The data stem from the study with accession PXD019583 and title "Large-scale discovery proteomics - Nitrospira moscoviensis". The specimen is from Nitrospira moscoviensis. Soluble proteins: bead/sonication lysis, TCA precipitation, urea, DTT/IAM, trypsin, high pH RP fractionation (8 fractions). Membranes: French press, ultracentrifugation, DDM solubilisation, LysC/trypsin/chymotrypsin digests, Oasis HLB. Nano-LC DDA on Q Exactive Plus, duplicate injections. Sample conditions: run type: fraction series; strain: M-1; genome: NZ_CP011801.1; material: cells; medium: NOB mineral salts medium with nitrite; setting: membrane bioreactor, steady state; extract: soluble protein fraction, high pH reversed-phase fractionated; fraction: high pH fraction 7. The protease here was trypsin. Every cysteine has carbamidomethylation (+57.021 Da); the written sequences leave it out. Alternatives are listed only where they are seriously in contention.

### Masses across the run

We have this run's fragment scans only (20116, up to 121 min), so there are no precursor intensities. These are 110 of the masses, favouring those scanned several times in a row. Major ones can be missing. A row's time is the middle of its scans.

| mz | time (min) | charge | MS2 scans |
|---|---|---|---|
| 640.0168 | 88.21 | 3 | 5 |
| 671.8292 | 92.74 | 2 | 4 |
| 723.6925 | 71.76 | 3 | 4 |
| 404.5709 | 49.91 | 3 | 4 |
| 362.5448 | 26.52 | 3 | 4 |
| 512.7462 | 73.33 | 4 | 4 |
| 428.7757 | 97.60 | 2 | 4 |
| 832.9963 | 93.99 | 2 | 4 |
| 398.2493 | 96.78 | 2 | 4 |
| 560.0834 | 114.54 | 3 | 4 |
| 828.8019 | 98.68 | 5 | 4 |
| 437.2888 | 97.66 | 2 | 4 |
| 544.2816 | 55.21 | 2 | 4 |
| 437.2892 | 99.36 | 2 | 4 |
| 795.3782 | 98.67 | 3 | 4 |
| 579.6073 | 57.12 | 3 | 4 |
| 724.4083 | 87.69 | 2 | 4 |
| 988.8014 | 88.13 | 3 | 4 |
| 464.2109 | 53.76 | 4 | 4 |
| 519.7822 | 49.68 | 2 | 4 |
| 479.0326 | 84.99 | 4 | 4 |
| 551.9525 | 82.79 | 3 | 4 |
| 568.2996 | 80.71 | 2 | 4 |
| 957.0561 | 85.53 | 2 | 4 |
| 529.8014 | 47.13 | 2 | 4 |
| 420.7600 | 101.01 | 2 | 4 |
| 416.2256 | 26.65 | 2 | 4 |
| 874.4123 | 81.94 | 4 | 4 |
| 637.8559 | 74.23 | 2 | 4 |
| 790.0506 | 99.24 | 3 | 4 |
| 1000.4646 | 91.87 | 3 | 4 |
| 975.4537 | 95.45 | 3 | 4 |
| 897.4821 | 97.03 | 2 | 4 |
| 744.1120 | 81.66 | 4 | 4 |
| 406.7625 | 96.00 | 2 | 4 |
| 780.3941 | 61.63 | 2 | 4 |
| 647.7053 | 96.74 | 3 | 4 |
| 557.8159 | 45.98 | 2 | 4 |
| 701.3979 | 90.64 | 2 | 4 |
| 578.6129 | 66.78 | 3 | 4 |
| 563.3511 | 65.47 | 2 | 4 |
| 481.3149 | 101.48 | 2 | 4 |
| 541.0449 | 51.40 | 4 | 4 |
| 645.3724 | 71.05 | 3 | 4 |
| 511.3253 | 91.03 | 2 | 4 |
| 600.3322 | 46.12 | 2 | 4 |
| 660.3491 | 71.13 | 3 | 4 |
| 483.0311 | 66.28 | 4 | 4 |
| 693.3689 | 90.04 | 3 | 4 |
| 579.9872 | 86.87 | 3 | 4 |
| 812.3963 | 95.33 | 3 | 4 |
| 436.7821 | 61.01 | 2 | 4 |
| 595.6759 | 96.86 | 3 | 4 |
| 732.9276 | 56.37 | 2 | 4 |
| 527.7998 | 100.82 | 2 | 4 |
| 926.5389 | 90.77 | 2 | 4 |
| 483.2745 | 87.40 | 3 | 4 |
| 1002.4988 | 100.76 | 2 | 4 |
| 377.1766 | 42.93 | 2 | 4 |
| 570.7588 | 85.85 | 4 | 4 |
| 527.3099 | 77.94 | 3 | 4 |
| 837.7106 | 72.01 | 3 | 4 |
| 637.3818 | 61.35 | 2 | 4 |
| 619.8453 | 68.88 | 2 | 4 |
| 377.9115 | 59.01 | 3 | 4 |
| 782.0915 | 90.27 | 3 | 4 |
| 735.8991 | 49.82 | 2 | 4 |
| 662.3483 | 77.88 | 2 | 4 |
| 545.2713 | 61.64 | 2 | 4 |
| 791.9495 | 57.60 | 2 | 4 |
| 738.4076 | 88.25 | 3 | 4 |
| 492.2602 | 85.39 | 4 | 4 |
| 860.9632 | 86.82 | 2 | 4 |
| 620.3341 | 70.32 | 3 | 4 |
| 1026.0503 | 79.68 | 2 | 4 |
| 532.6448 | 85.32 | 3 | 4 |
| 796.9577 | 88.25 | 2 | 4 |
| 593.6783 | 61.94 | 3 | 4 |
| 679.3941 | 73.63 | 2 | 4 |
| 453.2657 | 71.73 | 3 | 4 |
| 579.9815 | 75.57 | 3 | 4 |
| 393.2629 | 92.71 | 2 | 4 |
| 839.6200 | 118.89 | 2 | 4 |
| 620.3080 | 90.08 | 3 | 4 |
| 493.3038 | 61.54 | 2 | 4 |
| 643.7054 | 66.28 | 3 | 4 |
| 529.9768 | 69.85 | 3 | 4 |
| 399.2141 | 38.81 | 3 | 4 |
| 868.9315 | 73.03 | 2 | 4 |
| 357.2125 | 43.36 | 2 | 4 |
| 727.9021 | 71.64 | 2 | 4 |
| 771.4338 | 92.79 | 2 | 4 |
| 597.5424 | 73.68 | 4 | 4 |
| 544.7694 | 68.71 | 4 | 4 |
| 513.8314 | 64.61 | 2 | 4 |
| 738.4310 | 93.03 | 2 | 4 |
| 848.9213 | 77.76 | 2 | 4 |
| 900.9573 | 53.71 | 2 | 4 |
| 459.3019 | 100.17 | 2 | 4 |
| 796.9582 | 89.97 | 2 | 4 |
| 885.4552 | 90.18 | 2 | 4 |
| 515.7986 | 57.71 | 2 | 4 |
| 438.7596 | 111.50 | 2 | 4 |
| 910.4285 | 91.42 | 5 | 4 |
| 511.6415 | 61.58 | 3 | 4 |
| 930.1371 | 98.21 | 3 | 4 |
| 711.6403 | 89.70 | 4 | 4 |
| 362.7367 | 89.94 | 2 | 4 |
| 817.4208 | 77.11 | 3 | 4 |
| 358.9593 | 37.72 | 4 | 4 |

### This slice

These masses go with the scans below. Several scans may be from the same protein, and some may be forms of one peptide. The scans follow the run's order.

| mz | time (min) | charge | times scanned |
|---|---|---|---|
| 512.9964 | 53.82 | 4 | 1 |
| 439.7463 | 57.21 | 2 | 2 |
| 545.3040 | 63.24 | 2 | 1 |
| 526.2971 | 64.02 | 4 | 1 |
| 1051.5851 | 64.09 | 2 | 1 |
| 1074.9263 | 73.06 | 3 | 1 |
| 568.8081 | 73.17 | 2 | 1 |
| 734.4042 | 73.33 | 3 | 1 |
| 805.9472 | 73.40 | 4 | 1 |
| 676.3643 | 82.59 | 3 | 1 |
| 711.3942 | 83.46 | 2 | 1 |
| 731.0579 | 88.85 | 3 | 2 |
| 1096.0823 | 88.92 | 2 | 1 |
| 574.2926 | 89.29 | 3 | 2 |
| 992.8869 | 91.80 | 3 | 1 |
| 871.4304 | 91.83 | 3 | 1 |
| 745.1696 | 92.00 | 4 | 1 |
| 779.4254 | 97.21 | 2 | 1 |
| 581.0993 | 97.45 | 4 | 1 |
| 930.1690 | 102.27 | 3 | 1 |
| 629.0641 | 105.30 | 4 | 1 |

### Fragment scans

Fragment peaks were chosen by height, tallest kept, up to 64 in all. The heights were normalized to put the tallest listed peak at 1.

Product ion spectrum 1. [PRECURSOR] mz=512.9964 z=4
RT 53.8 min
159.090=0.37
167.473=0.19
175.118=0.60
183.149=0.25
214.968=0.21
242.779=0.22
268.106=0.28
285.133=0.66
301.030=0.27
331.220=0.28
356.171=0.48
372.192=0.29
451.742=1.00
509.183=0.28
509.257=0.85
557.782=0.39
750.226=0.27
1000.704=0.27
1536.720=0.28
Sequences that fit:
1. FHAFWTGSPN(+0.98)GTQAVDRR picked at isotope +1: 75%
Ions assigned: 451.742 -> y8^2 | 509.257 -> y9^2 | 285.133 -> b2 | 175.118 -> y1 | 356.171 -> b3 | 557.782 -> y10^2 | 159.090 -> imm W | 372.192 -> y10^3 | 331.220 -> y2

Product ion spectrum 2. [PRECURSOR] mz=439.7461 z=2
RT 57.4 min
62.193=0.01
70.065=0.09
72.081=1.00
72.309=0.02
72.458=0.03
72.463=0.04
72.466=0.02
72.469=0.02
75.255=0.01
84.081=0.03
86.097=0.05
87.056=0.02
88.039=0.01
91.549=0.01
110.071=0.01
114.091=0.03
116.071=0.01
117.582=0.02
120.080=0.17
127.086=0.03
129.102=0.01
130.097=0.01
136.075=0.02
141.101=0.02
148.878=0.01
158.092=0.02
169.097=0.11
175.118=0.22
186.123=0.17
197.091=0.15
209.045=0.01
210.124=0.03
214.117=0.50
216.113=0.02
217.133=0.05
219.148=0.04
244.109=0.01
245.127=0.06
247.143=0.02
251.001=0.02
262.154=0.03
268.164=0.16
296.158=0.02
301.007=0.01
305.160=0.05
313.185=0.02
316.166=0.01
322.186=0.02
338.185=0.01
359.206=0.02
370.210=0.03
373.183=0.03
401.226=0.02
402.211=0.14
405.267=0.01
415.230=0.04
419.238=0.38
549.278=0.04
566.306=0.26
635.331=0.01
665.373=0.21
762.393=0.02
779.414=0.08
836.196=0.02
Sequences that fit:
1. VNVFPFR: 99%
Ions assigned: 72.081 -> imm V | 214.117 -> b2 | 419.238 -> y3 | 566.306 -> y4 | 175.118 -> y1 | 665.373 -> y5 | 120.080 -> imm F | 186.123 -> a2 | 197.091 -> b2-NH3 | 402.211 -> y3-NH3 | 70.065 -> imm P | 779.414 -> y6 | 245.127 -> int FP | 217.133 -> int FP-CO | 305.160 -> y2-NH3 | 549.278 -> y4-NH3 | 219.148 -> int VF-CO | 322.186 -> y2 | 313.185 -> b3 | 401.226 -> y3-H2O | 296.158 -> b3-NH3 | 87.056 -> imm N | 247.143 -> int VF | 158.092 -> y1-NH3 | 762.393 -> y6-NH3

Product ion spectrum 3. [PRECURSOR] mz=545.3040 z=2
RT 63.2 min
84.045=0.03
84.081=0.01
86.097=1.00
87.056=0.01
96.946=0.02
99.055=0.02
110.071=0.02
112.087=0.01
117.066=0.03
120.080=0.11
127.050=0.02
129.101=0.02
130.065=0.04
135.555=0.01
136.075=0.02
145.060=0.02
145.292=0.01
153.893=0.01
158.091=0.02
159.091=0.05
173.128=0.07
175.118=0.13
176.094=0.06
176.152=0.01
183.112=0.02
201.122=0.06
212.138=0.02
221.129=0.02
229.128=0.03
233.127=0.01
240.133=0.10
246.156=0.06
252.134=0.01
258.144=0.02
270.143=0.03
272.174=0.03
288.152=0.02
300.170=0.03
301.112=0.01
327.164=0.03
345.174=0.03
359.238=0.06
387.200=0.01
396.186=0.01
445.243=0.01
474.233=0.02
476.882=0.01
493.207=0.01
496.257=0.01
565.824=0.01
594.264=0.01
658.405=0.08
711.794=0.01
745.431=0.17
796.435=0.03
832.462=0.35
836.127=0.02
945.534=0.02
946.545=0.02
Sequences that fit:
1. GSISSLWIAR: 99%
Ions assigned: 86.097 -> imm L/I | 832.462 -> y7 | 745.431 -> y6 | 175.118 -> y1 | 240.133 -> b3-H2O | 658.405 -> y5 | 173.128 -> int SI-CO | 359.238 -> y3 | 201.122 -> int SI | 246.156 -> y2 | 159.091 -> imm W | 117.066 -> a2 | 270.143 -> int SIS-H2O | 345.174 -> b4 | 272.174 -> int LW-CO | 327.164 -> b4-H2O | 229.128 -> y2-NH3 | 300.170 -> int LW | 145.060 -> b2 | 158.091 -> y1-NH3 | 474.233 -> int SSLW | 127.050 -> b2-H2O | 288.152 -> int SIS | 258.144 -> b3 | 183.112 -> int SI-H2O | 112.087 -> imm R-NH3 | 387.200 -> int SLW

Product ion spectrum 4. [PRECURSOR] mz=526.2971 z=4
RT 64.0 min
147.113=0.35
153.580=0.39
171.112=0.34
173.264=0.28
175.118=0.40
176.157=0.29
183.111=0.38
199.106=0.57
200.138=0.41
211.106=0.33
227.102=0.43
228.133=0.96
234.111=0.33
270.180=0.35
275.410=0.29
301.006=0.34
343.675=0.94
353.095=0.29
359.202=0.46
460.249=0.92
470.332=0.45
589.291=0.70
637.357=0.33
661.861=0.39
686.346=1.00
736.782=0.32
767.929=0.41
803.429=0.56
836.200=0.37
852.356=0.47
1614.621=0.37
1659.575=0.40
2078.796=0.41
Sequences that fit:
1. GVLNIATIGRPGVPAPETPSR: 90%
Ions assigned: 686.346 -> y6 | 343.675 -> y6^2 | 460.249 -> y4 | 589.291 -> y5 | 803.429 -> y16^2 | 359.202 -> y3 | 175.118 -> y1 | 270.180 -> b3

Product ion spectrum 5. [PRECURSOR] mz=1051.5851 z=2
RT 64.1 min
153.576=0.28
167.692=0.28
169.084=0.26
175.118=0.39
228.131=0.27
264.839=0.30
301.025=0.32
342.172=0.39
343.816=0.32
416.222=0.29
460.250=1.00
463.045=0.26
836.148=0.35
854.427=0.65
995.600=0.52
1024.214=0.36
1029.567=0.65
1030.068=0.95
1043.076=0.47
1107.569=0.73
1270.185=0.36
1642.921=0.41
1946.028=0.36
Sequences that fit:
1. GVLNIATIGRPGVPAPETPSR: 60%
Ions assigned: 460.250 -> y4 | 1107.569 -> y11 | 854.427 -> y8 | 995.600 -> b10 | 1043.076 -> precursor-NH3^2 | 1642.921 -> b17 | 175.118 -> y1 | 342.172 -> y3-NH3

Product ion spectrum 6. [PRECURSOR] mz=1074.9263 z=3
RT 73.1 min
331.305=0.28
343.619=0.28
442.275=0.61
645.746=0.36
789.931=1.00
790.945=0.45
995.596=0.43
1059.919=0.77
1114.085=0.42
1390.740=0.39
Sequences that fit:
1. GVLNIATIGRPGVPAPETPSRAPIPSTEGPLR picked at isotope +2: 55%
Ions assigned: 789.931 -> y15^2 | 442.275 -> y4 | 995.596 -> b10

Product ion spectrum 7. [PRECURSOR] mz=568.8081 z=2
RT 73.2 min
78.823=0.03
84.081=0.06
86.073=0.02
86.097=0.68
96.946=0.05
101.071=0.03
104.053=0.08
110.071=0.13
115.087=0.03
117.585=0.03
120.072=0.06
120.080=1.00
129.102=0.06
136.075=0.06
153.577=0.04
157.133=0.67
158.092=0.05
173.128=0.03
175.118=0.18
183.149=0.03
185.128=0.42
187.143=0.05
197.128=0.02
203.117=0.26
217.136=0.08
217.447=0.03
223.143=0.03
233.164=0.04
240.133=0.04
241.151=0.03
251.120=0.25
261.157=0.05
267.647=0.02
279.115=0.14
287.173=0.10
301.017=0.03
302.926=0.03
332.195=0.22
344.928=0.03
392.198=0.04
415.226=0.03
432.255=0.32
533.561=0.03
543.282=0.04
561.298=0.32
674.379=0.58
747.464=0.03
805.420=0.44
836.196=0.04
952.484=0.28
Sequences that fit:
1. ALFMLEGSLR: 99%
Ions assigned: 120.080 -> imm F | 86.097 -> imm L/I | 157.133 -> a2 | 674.379 -> y6 | 805.420 -> y7 | 185.128 -> b2 | 561.298 -> y5 | 432.255 -> y4 | 952.484 -> y8 | 251.120 -> int FM-CO | 332.195 -> b3 | 175.118 -> y1 | 279.115 -> int FM | 104.053 -> imm M | 261.157 -> int LF | 158.092 -> y1-NH3 | 233.164 -> int LF-CO | 543.282 -> y5-H2O | 392.198 -> int LFM | 415.226 -> y4-NH3

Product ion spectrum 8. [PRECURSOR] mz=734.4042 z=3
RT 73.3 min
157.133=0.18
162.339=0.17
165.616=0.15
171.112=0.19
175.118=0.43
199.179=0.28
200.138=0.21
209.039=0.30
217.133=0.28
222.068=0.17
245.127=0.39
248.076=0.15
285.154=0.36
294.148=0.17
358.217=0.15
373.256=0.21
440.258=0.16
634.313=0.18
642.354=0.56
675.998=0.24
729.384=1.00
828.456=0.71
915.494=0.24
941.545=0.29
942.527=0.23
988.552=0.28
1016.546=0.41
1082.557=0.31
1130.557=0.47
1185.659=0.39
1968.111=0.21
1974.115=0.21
Sequences that fit:
1. ALYRPVSQTPFLVSPGDVVR: 90%
Ions assigned: 729.384 -> y7 | 828.456 -> y8 | 642.354 -> y6 | 175.118 -> y1 | 1016.546 -> b9 | 245.127 -> int PF | 1185.659 -> y11 | 941.545 -> y9 | 217.133 -> int PF-CO | 988.552 -> a9 | 915.494 -> b8 | 373.256 -> y3 | 157.133 -> a2 | 440.258 -> int RPVS

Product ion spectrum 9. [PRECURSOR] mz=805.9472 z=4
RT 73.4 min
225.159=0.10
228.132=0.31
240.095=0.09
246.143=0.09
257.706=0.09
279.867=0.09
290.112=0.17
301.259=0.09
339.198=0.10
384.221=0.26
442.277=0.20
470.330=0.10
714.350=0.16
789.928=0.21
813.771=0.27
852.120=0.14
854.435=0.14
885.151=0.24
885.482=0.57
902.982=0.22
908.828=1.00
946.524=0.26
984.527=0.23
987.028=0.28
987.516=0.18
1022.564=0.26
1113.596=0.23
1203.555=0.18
Sequences that fit:
1. GVLNIATIGRPGVPAPETPSRAPIPSTEGPLR: 90%
Ions assigned: 908.828 -> y27^3 | 885.482 -> y26^3 M+1 | 228.132 -> int LN | 987.028 -> y19^2 | 813.771 -> y24^3 | 384.221 -> b4 | 946.524 -> y28^3 | 885.151 -> y26^3 | 984.527 -> y29^3 | 1113.596 -> y22^2 | 902.982 -> y17^2 | 789.928 -> y15^2 | 442.277 -> y4

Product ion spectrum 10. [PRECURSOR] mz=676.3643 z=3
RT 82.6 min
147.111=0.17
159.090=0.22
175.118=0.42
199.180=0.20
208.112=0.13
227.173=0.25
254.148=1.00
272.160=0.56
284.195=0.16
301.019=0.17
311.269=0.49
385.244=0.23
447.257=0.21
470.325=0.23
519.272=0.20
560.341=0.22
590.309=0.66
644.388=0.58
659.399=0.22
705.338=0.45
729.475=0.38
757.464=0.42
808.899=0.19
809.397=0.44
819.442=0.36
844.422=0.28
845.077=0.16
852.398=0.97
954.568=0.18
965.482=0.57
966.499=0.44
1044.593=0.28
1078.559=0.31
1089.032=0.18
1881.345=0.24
Sequences that fit:
1. RLFIGGLATDYCVLNSVK picked at isotope +1: 90%
Ions assigned: 644.388 -> b6 | 965.482 -> y8-NH3 | 272.160 -> y5-NH3^2 | 757.464 -> b7 | 729.475 -> a7 | 819.442 -> y7 | 1044.593 -> b10 | 560.341 -> y5 | 659.399 -> y6 | 447.257 -> y4 | 147.111 -> y1

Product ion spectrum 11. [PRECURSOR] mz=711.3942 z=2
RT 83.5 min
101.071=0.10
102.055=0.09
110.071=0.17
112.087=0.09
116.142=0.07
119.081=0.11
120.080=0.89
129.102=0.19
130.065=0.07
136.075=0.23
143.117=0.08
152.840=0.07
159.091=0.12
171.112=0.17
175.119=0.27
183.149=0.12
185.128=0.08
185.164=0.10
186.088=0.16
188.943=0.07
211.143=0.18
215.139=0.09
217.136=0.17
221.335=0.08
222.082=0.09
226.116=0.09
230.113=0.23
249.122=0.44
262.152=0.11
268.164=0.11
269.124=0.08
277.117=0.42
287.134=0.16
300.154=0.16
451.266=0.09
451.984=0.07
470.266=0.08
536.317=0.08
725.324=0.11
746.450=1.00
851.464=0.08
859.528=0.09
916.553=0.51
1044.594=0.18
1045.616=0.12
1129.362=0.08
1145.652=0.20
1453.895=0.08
Sequences that fit:
1. FETQGLPIFLTR: 90%
Ions assigned: 746.450 -> y6 | 120.080 -> imm F | 916.553 -> y8 | 249.122 -> a2 | 277.117 -> b2 | 175.119 -> y1 | 230.113 -> int TQ | 1145.652 -> y10 | 211.143 -> int LP | 1044.594 -> y9 | 171.112 -> int GL | 287.134 -> int TQG | 183.149 -> int LP-CO | 268.164 -> int GLP | 101.071 -> imm Q | 215.139 -> int LT | 112.087 -> imm R-NH3 | 102.055 -> imm E | 859.528 -> y7 | 143.117 -> int GL-CO | 536.317 -> y4 | 269.124 -> int TQG-H2O

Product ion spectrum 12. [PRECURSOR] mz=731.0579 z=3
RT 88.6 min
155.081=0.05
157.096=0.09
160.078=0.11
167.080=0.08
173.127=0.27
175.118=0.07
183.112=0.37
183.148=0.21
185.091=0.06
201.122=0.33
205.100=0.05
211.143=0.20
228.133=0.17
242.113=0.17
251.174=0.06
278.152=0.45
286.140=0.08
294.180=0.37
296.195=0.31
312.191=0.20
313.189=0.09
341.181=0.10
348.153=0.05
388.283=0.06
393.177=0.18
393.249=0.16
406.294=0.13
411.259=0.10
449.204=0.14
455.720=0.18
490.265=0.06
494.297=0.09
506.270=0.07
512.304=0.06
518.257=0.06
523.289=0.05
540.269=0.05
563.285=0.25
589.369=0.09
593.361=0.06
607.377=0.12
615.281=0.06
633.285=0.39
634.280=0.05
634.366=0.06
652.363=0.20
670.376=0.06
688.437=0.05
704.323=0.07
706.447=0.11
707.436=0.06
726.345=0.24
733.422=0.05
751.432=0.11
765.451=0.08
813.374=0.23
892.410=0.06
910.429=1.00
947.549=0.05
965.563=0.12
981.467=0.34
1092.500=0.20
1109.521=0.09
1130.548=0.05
Sequences that fit:
1. VTLPLTVTGTVQAPSYGLDMK: 99%
Ions assigned: 910.429 -> y8 | 278.152 -> y2 | 633.285 -> int PSYGLD | 294.180 -> int TLP-H2O | 183.112 -> b2-H2O | 981.467 -> y9 | 201.122 -> b2 | 296.195 -> b3-H2O | 173.127 -> a2 | 563.285 -> y5 | 726.345 -> y6 | 813.374 -> y7 | 183.148 -> int LP-CO | 312.191 -> int TLP | 211.143 -> int LP | 1092.500 -> y10-NH3 | 455.720 -> y8^2 | 393.177 -> y3 | 228.133 -> int VQ | 393.249 -> b4-H2O | 449.204 -> int YGLD | 607.377 -> b6-H2O | 965.563 -> b10-H2O | 706.447 -> b7-H2O | 411.259 -> b4 | 1109.521 -> y10 | 157.096 -> int PS-CO | 286.140 -> int GLD | 167.080 -> int PS-H2O | 185.091 -> int PS | 512.304 -> int PLTVT | 518.257 -> int PSYGL | 892.410 -> y8-H2O | 348.153 -> int PSY

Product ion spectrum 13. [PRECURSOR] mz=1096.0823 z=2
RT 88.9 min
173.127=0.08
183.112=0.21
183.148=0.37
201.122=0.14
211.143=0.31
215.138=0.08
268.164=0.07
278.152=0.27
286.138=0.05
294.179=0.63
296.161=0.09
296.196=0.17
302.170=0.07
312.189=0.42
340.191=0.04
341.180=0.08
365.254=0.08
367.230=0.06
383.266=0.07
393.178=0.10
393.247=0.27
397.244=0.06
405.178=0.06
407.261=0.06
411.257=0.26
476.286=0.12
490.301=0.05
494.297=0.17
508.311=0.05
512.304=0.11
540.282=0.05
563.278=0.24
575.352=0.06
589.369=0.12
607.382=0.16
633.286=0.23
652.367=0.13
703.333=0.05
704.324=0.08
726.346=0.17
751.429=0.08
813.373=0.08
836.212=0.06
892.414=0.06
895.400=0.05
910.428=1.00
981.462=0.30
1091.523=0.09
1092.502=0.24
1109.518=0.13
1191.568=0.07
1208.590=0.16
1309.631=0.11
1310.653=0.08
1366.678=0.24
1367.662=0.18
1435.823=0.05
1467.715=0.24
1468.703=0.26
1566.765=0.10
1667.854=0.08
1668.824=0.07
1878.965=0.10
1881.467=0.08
The same neutral mass as scan 12, at another charge and at about the same time. Shared peaks include scan 12's y2, y3, y5, y6, y7, y8, y9 and y10.
Sequences that fit:
1. VTLPLTVTGTVQAPSYGLDMK: 98%
Ions assigned: 910.428 -> y8 | 294.179 -> int TLP-H2O | 312.189 -> int TLP | 183.148 -> int LP-CO | 211.143 -> int LP | 981.462 -> y9 | 393.247 -> b4-H2O | 278.152 -> y2 | 411.257 -> b4 | 1467.715 -> y14 | 1092.502 -> y10-NH3 | 563.278 -> y5 | 1366.678 -> y13 | 633.286 -> int PSYGLD | 183.112 -> b2-H2O | 296.196 -> b3-H2O | 726.346 -> y6 | 607.382 -> b6-H2O | 1208.590 -> y11 | 201.122 -> b2 | 1109.518 -> y10 | 1309.631 -> y12 | 512.304 -> int PLTVT | 1566.765 -> y15 | 393.178 -> y3 | 1091.523 -> y10-H2O | 173.127 -> a2 | 813.373 -> y7 | 215.138 -> int TL | 1191.568 -> y11-NH3 | 302.170 -> int TVT | 892.414 -> y8-H2O | 286.138 -> int GLD

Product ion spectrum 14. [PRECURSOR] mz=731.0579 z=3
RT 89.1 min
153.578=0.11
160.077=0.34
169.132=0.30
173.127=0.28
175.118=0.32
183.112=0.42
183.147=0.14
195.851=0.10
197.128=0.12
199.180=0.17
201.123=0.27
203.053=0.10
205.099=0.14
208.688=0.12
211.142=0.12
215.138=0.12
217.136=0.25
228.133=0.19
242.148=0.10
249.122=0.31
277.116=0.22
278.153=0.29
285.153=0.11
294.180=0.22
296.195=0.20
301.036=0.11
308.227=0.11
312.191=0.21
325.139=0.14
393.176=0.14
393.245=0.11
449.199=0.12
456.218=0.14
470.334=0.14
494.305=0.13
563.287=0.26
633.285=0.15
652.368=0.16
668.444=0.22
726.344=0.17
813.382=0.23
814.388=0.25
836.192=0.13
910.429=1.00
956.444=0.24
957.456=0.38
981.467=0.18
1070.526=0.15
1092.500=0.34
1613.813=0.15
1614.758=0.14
The same precursor as scan 12 and at about the same time. Shared peaks include that scan's b2, y2, y3, y5, y6, y7, y8 and y9.
Sequences that fit:
1. VTLPLTVTGTVQAPSYGLDMK: 90%
Ions assigned: 910.429 -> y8 | 183.112 -> b2-H2O | 1092.500 -> y10-NH3 | 278.153 -> y2 | 173.127 -> a2 | 201.123 -> b2 | 563.287 -> y5 | 813.382 -> y7 | 294.180 -> int TLP-H2O | 312.191 -> int TLP | 296.195 -> b3-H2O | 981.467 -> y9 | 726.344 -> y6 | 633.285 -> int PSYGLD | 393.176 -> y3 | 449.199 -> int YGLD | 393.245 -> b4-H2O

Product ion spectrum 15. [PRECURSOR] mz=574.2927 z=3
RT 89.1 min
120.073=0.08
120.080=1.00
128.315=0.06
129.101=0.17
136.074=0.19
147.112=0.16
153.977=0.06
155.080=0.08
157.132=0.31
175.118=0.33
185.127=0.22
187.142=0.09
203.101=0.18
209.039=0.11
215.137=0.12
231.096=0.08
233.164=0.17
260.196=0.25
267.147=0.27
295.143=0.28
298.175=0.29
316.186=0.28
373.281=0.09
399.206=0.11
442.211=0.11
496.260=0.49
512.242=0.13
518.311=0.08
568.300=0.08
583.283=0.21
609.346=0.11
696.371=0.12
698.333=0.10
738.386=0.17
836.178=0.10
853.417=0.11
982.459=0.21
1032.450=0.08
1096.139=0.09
Sequences that fit:
1. LAFFFIEDELPSHR: 99%
Ions assigned: 120.080 -> imm F | 496.260 -> y4 | 175.118 -> y1 | 157.132 -> a2 | 298.175 -> int LPS | 295.143 -> int FF | 267.147 -> int FF-CO | 185.127 -> b2 | 982.459 -> y8 | 738.386 -> y6 | 442.211 -> int FFF | 399.206 -> y3 | 853.417 -> y7 | 609.346 -> y5 | 568.300 -> precursor-H2O^3

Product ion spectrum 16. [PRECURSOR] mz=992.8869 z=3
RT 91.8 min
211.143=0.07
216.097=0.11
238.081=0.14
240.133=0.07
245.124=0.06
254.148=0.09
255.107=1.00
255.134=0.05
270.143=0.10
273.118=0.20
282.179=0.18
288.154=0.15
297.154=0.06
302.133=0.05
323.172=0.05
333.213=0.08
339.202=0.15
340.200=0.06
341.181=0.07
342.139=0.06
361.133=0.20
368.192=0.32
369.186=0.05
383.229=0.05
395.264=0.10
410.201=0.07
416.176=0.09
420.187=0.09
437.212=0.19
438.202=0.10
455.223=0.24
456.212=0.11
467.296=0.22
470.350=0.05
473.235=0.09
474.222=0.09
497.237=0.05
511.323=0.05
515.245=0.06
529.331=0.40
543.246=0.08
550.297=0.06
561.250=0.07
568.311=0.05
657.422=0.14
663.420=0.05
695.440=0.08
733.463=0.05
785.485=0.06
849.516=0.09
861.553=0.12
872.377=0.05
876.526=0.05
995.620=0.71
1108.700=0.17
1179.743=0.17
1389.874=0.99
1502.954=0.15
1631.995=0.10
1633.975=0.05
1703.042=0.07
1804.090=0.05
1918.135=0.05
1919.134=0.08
Sequences that fit:
1. NASISISSADINTAELPIALPLQKPVSVK: 99%
Ions assigned: 255.107 -> b3-H2O | 1389.874 -> y13 | 995.620 -> y9 | 529.331 -> y5 | 368.192 -> b4-H2O | 455.223 -> b5-H2O | 467.296 -> int PLQK | 361.133 -> int SSAD | 273.118 -> b3 | 282.179 -> int PIA | 1179.743 -> y11 | 1108.700 -> y10 | 339.202 -> int PLQ | 288.154 -> int SIS | 1502.954 -> y14 | 657.422 -> y6 | 456.212 -> b5-NH3 | 216.097 -> int NT | 395.264 -> int LPIA | 270.143 -> int SIS-H2O | 1631.995 -> y15 | 416.176 -> int NTAE | 473.235 -> b5 | 1919.134 -> y18 M+1 | 695.440 -> y13^2 | 333.213 -> y3 | 211.143 -> int LP | 1703.042 -> y16 | 785.485 -> y7 | 245.124 -> a3 | 568.311 -> b6-H2O | 1804.090 -> y17 | 383.229 -> int PVSV | 511.323 -> y5-H2O | 663.420 -> int PLQKPV | 1918.135 -> y18 | 302.133 -> int TAE

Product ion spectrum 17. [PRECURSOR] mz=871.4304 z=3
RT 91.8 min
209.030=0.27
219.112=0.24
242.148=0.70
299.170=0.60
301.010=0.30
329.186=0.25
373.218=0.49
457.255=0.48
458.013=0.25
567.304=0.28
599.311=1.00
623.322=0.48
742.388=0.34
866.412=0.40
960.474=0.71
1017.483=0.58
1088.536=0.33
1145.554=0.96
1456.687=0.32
Sequences that fit:
1. LQGWPGWNTNLTVGAGPTYPEPTR: 90%
Ions assigned: 599.311 -> y5 | 1145.554 -> y11 | 960.474 -> y8 | 242.148 -> b2 | 299.170 -> b3 | 1017.483 -> y9 | 373.218 -> y3 | 1088.536 -> y10

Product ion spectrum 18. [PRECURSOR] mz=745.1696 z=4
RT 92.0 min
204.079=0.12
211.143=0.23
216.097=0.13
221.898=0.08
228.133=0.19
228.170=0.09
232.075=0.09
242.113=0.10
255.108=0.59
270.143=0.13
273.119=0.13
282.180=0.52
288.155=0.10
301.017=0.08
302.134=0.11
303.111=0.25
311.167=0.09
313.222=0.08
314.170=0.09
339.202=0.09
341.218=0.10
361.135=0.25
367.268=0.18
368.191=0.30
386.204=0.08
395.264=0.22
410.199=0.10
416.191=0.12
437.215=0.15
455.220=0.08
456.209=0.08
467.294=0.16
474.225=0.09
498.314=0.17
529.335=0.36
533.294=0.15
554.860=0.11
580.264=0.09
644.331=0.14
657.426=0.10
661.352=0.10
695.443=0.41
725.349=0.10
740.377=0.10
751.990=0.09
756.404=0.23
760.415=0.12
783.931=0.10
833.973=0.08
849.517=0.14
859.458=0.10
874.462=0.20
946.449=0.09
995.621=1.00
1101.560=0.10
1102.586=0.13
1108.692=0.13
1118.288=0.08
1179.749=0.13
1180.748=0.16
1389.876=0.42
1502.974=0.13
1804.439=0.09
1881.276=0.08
Sequences that fit:
1. NASISISSADINTAELPIALPLQKPVSVK picked at isotope +1: 90%
Ions assigned: 995.621 -> y9 | 255.108 -> b3-H2O | 282.180 -> int PIA | 1389.876 -> y13 | 695.443 -> y13^2 | 529.335 -> y5 | 368.191 -> b4-H2O | 361.135 -> int SSAD | 211.143 -> int LP | 395.264 -> int LPIA | 228.133 -> int IN | 498.314 -> y9^2 | 1180.748 -> y11 M+1 | 467.294 -> int PLQK | 1108.692 -> y10 | 270.143 -> int SIS-H2O | 1179.749 -> y11 | 1502.974 -> y14 | 273.119 -> b3 | 216.097 -> int NT | 554.860 -> y10^2 | 302.134 -> int TAE | 657.426 -> y6 | 288.155 -> int SIS | 314.170 -> int AEL | 339.202 -> int PLQ | 751.990 -> y14^2 | 946.449 -> b10 | 228.170 -> y2-H2O | 456.209 -> b5-NH3 | 386.204 -> b4 | 455.220 -> b5-H2O

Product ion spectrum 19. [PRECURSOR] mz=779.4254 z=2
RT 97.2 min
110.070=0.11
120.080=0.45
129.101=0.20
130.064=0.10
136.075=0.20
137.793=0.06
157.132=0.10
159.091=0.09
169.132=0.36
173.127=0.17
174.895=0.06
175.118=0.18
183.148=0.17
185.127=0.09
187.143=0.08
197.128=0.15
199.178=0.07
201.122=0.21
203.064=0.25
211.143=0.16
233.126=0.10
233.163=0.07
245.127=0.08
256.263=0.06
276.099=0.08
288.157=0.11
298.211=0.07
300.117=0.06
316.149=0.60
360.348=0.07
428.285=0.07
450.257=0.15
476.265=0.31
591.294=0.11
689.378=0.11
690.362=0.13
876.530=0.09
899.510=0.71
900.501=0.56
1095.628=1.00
Sequences that fit:
1. SDLFPVPIVNGMLR: 99%
Ions assigned: 1095.628 -> y10 | 899.510 -> y8 | 316.149 -> b3 | 120.080 -> imm F | 169.132 -> int PV-CO | 476.265 -> y4 | 203.064 -> b2 | 175.118 -> y1 | 183.148 -> int PI-CO | 211.143 -> int PI | 450.257 -> y8^2 | 197.128 -> int PV | 689.378 -> y6 | 288.157 -> a3 | 245.127 -> int FP

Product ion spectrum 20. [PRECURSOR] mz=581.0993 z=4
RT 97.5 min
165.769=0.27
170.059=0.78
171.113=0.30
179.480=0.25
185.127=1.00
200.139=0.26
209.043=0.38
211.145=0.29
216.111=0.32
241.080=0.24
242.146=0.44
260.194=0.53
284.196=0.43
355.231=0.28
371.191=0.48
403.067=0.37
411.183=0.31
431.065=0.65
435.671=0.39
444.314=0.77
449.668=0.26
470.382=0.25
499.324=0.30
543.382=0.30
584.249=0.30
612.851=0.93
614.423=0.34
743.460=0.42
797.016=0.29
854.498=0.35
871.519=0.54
Sequences that fit:
1. IAVKDGKIEGVNLLQEAVAILK: 90%
Ions assigned: 185.127 -> b2 | 612.851 -> b12^2 | 444.314 -> y4 | 871.519 -> y8 | 260.194 -> y2 | 371.191 -> int LQE | 242.146 -> int LQ | 284.196 -> b3 | 743.460 -> y7 | 854.498 -> y8-NH3 | 614.423 -> y6 | 171.113 -> int AV | 543.382 -> y5 | 355.231 -> int LLQ

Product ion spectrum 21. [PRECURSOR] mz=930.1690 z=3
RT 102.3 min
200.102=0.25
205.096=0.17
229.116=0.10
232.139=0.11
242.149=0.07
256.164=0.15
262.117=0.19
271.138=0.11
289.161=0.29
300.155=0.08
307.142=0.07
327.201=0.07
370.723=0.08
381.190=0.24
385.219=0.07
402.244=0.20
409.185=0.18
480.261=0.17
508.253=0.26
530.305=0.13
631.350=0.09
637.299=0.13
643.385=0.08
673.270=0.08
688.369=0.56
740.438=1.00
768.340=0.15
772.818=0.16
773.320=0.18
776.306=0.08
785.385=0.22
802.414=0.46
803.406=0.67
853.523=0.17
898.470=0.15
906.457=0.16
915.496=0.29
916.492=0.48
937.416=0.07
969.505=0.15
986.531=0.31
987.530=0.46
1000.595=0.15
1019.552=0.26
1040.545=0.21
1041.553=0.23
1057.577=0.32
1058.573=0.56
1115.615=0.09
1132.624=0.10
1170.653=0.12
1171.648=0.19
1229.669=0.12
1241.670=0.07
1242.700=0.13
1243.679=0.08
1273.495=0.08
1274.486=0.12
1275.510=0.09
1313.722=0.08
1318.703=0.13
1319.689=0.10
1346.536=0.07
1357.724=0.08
Sequences that fit:
1. ATLSPHDALLIADIQNDFLPGGALGIR: 90%
Ions assigned: 740.438 -> y8 | 1019.552 -> b10 | 853.523 -> y9 | 906.457 -> b9 | 1000.595 -> y10 | 1318.703 -> b13 | 1229.669 -> y12 | 1132.624 -> b11 | 1115.615 -> y11 | 1243.679 -> y24-NH3^2 | 370.723 -> y8^2 | 643.385 -> y7 | 1357.724 -> y13
Another precursor seems to contribute: GFGFVEMSSDSEAQAAIAALNGTQLGGR (3+), giving 205.096 -> b2 | 232.139 -> y2 | 262.117 -> b3 | 289.161 -> y3 | 402.244 -> y4 | 409.185 -> b4 | 508.253 -> b5 | 530.305 -> y5 | 631.350 -> y6 | 637.299 -> b6 | 688.369 -> y7 | 768.340 -> b7 | 802.414 -> y8 | 915.496 -> y9 | 986.531 -> y10 | 1057.577 -> y11 | 1170.653 -> y12 | 1273.495 -> b12

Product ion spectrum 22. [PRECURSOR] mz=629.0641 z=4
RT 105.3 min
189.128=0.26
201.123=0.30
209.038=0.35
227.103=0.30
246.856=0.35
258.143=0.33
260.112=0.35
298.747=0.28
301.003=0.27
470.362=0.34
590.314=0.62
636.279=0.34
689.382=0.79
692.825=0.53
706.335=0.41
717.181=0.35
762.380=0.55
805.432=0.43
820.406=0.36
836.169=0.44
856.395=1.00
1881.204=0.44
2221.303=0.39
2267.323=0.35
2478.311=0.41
Sequences that fit:
1. RAWYLGRSDLFPVPIVNGMLR, carrying an iron(III) ion in place of three protons (+52.911 Da) at an undetermined site: 40%
Ions assigned: 856.395 -> b14^2 | 689.382 -> y6 | 590.314 -> y5 | 762.380 -> y13^2 | 636.279 -> b10^2

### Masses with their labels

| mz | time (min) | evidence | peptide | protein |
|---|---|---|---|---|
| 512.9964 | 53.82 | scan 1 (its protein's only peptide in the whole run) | FHAFWTGSPN(+0.98)GTQAVDRR picked at isotope +1 (uncertain) | PilZ domain-containing protein (A0A0K2G7C0), if the peptide is right (rests on one peptide) |
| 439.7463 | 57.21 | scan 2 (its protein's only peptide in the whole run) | VNVFPFR | PilZ domain-containing protein (A0A0K2G7C0) (rests on one peptide) |
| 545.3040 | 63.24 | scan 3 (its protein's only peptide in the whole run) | GSISSLWIAR | Putative Sugar nucleotidyltransferase (A0A0K2G7Y4) (rests on one peptide) |
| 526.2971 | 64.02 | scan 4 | GVLNIATIGRPGVPAPETPSR | AsmA domain-containing protein (A0A0K2G6P0) |
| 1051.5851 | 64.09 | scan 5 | GVLNIATIGRPGVPAPETPSR (uncertain) | AsmA domain-containing protein (A0A0K2G6P0), if the peptide is right |
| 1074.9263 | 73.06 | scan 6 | GVLNIATIGRPGVPAPETPSRAPIPSTEGPLR picked at isotope +2 (uncertain) | AsmA domain-containing protein (A0A0K2G6P0), if the peptide is right |
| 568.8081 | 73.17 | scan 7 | ALFMLEGSLR | Lipoprotein (A0A0K2GK38) |
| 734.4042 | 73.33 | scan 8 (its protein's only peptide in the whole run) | ALYRPVSQTPFLVSPGDVVR | ybgJ (rests on one peptide) |
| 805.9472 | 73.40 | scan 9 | GVLNIATIGRPGVPAPETPSRAPIPSTEGPLR | AsmA domain-containing protein (A0A0K2G6P0) |
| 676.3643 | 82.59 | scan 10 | RLFIGGLATDYCVLNSVK picked at isotope +1 | pncA |
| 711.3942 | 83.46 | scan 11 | FETQGLPIFLTR | pncA |
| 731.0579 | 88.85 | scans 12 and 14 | VTLPLTVTGTVQAPSYGLDMK | AsmA domain-containing protein (A0A0K2G6P0) |
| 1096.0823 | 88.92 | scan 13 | VTLPLTVTGTVQAPSYGLDMK | AsmA domain-containing protein (A0A0K2G6P0) |
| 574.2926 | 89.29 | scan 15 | LAFFFIEDELPSHR | Lipoprotein (A0A0K2GK38) |
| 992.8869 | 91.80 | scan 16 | NASISISSADINTAELPIALPLQKPVSVK | AsmA domain-containing protein (A0A0K2G6P0) |
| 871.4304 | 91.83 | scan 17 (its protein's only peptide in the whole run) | LQGWPGWNTNLTVGAGPTYPEPTR | Uncharacterized protein (A0A0K2G7L6) (rests on one peptide) |
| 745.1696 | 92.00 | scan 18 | NASISISSADINTAELPIALPLQKPVSVK picked at isotope +1 | AsmA domain-containing protein (A0A0K2G6P0) |
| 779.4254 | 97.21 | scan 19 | SDLFPVPIVNGMLR | Putative Acyltransferase (A0A0K2G7E9) |
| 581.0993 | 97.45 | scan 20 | IAVKDGKIEGVNLLQEAVAILK | AsmA domain-containing protein (A0A0K2G6P0) |
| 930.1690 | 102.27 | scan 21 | ATLSPHDALLIADIQNDFLPGGALGIR | pncA |
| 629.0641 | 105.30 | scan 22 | RAWYLGRSDLFPVPIVNGMLR + an iron(III) ion in place of three protons (+52.911 Da) (site open) (only a guess) | Putative Acyltransferase (A0A0K2G7E9), if the peptide is right |

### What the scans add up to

- Scans 4, 9, 12, 13, 14, 16, 18 and 20: 5 peptides of AsmA domain-containing protein (NITMOv2_0201, A0A0K2G6P0). These scans cover residues 119-150, 252-280, 377-398 and 484-504 of its 549 residues. Scans 5 and 6 may belong here too.
- Scans 7 and 15: 2 peptides of Lipoprotein (NITMOv2_4595, A0A0K2GK38). These scans cover residues 58-71 and 166-175 of its 246 residues.
- Scans 10, 11 and 21: 3 peptides of nicotinamidase (pncA, A0A0K2GGY0). These scans cover residues 2-28, 44-55 and 128-145 of its 193 residues.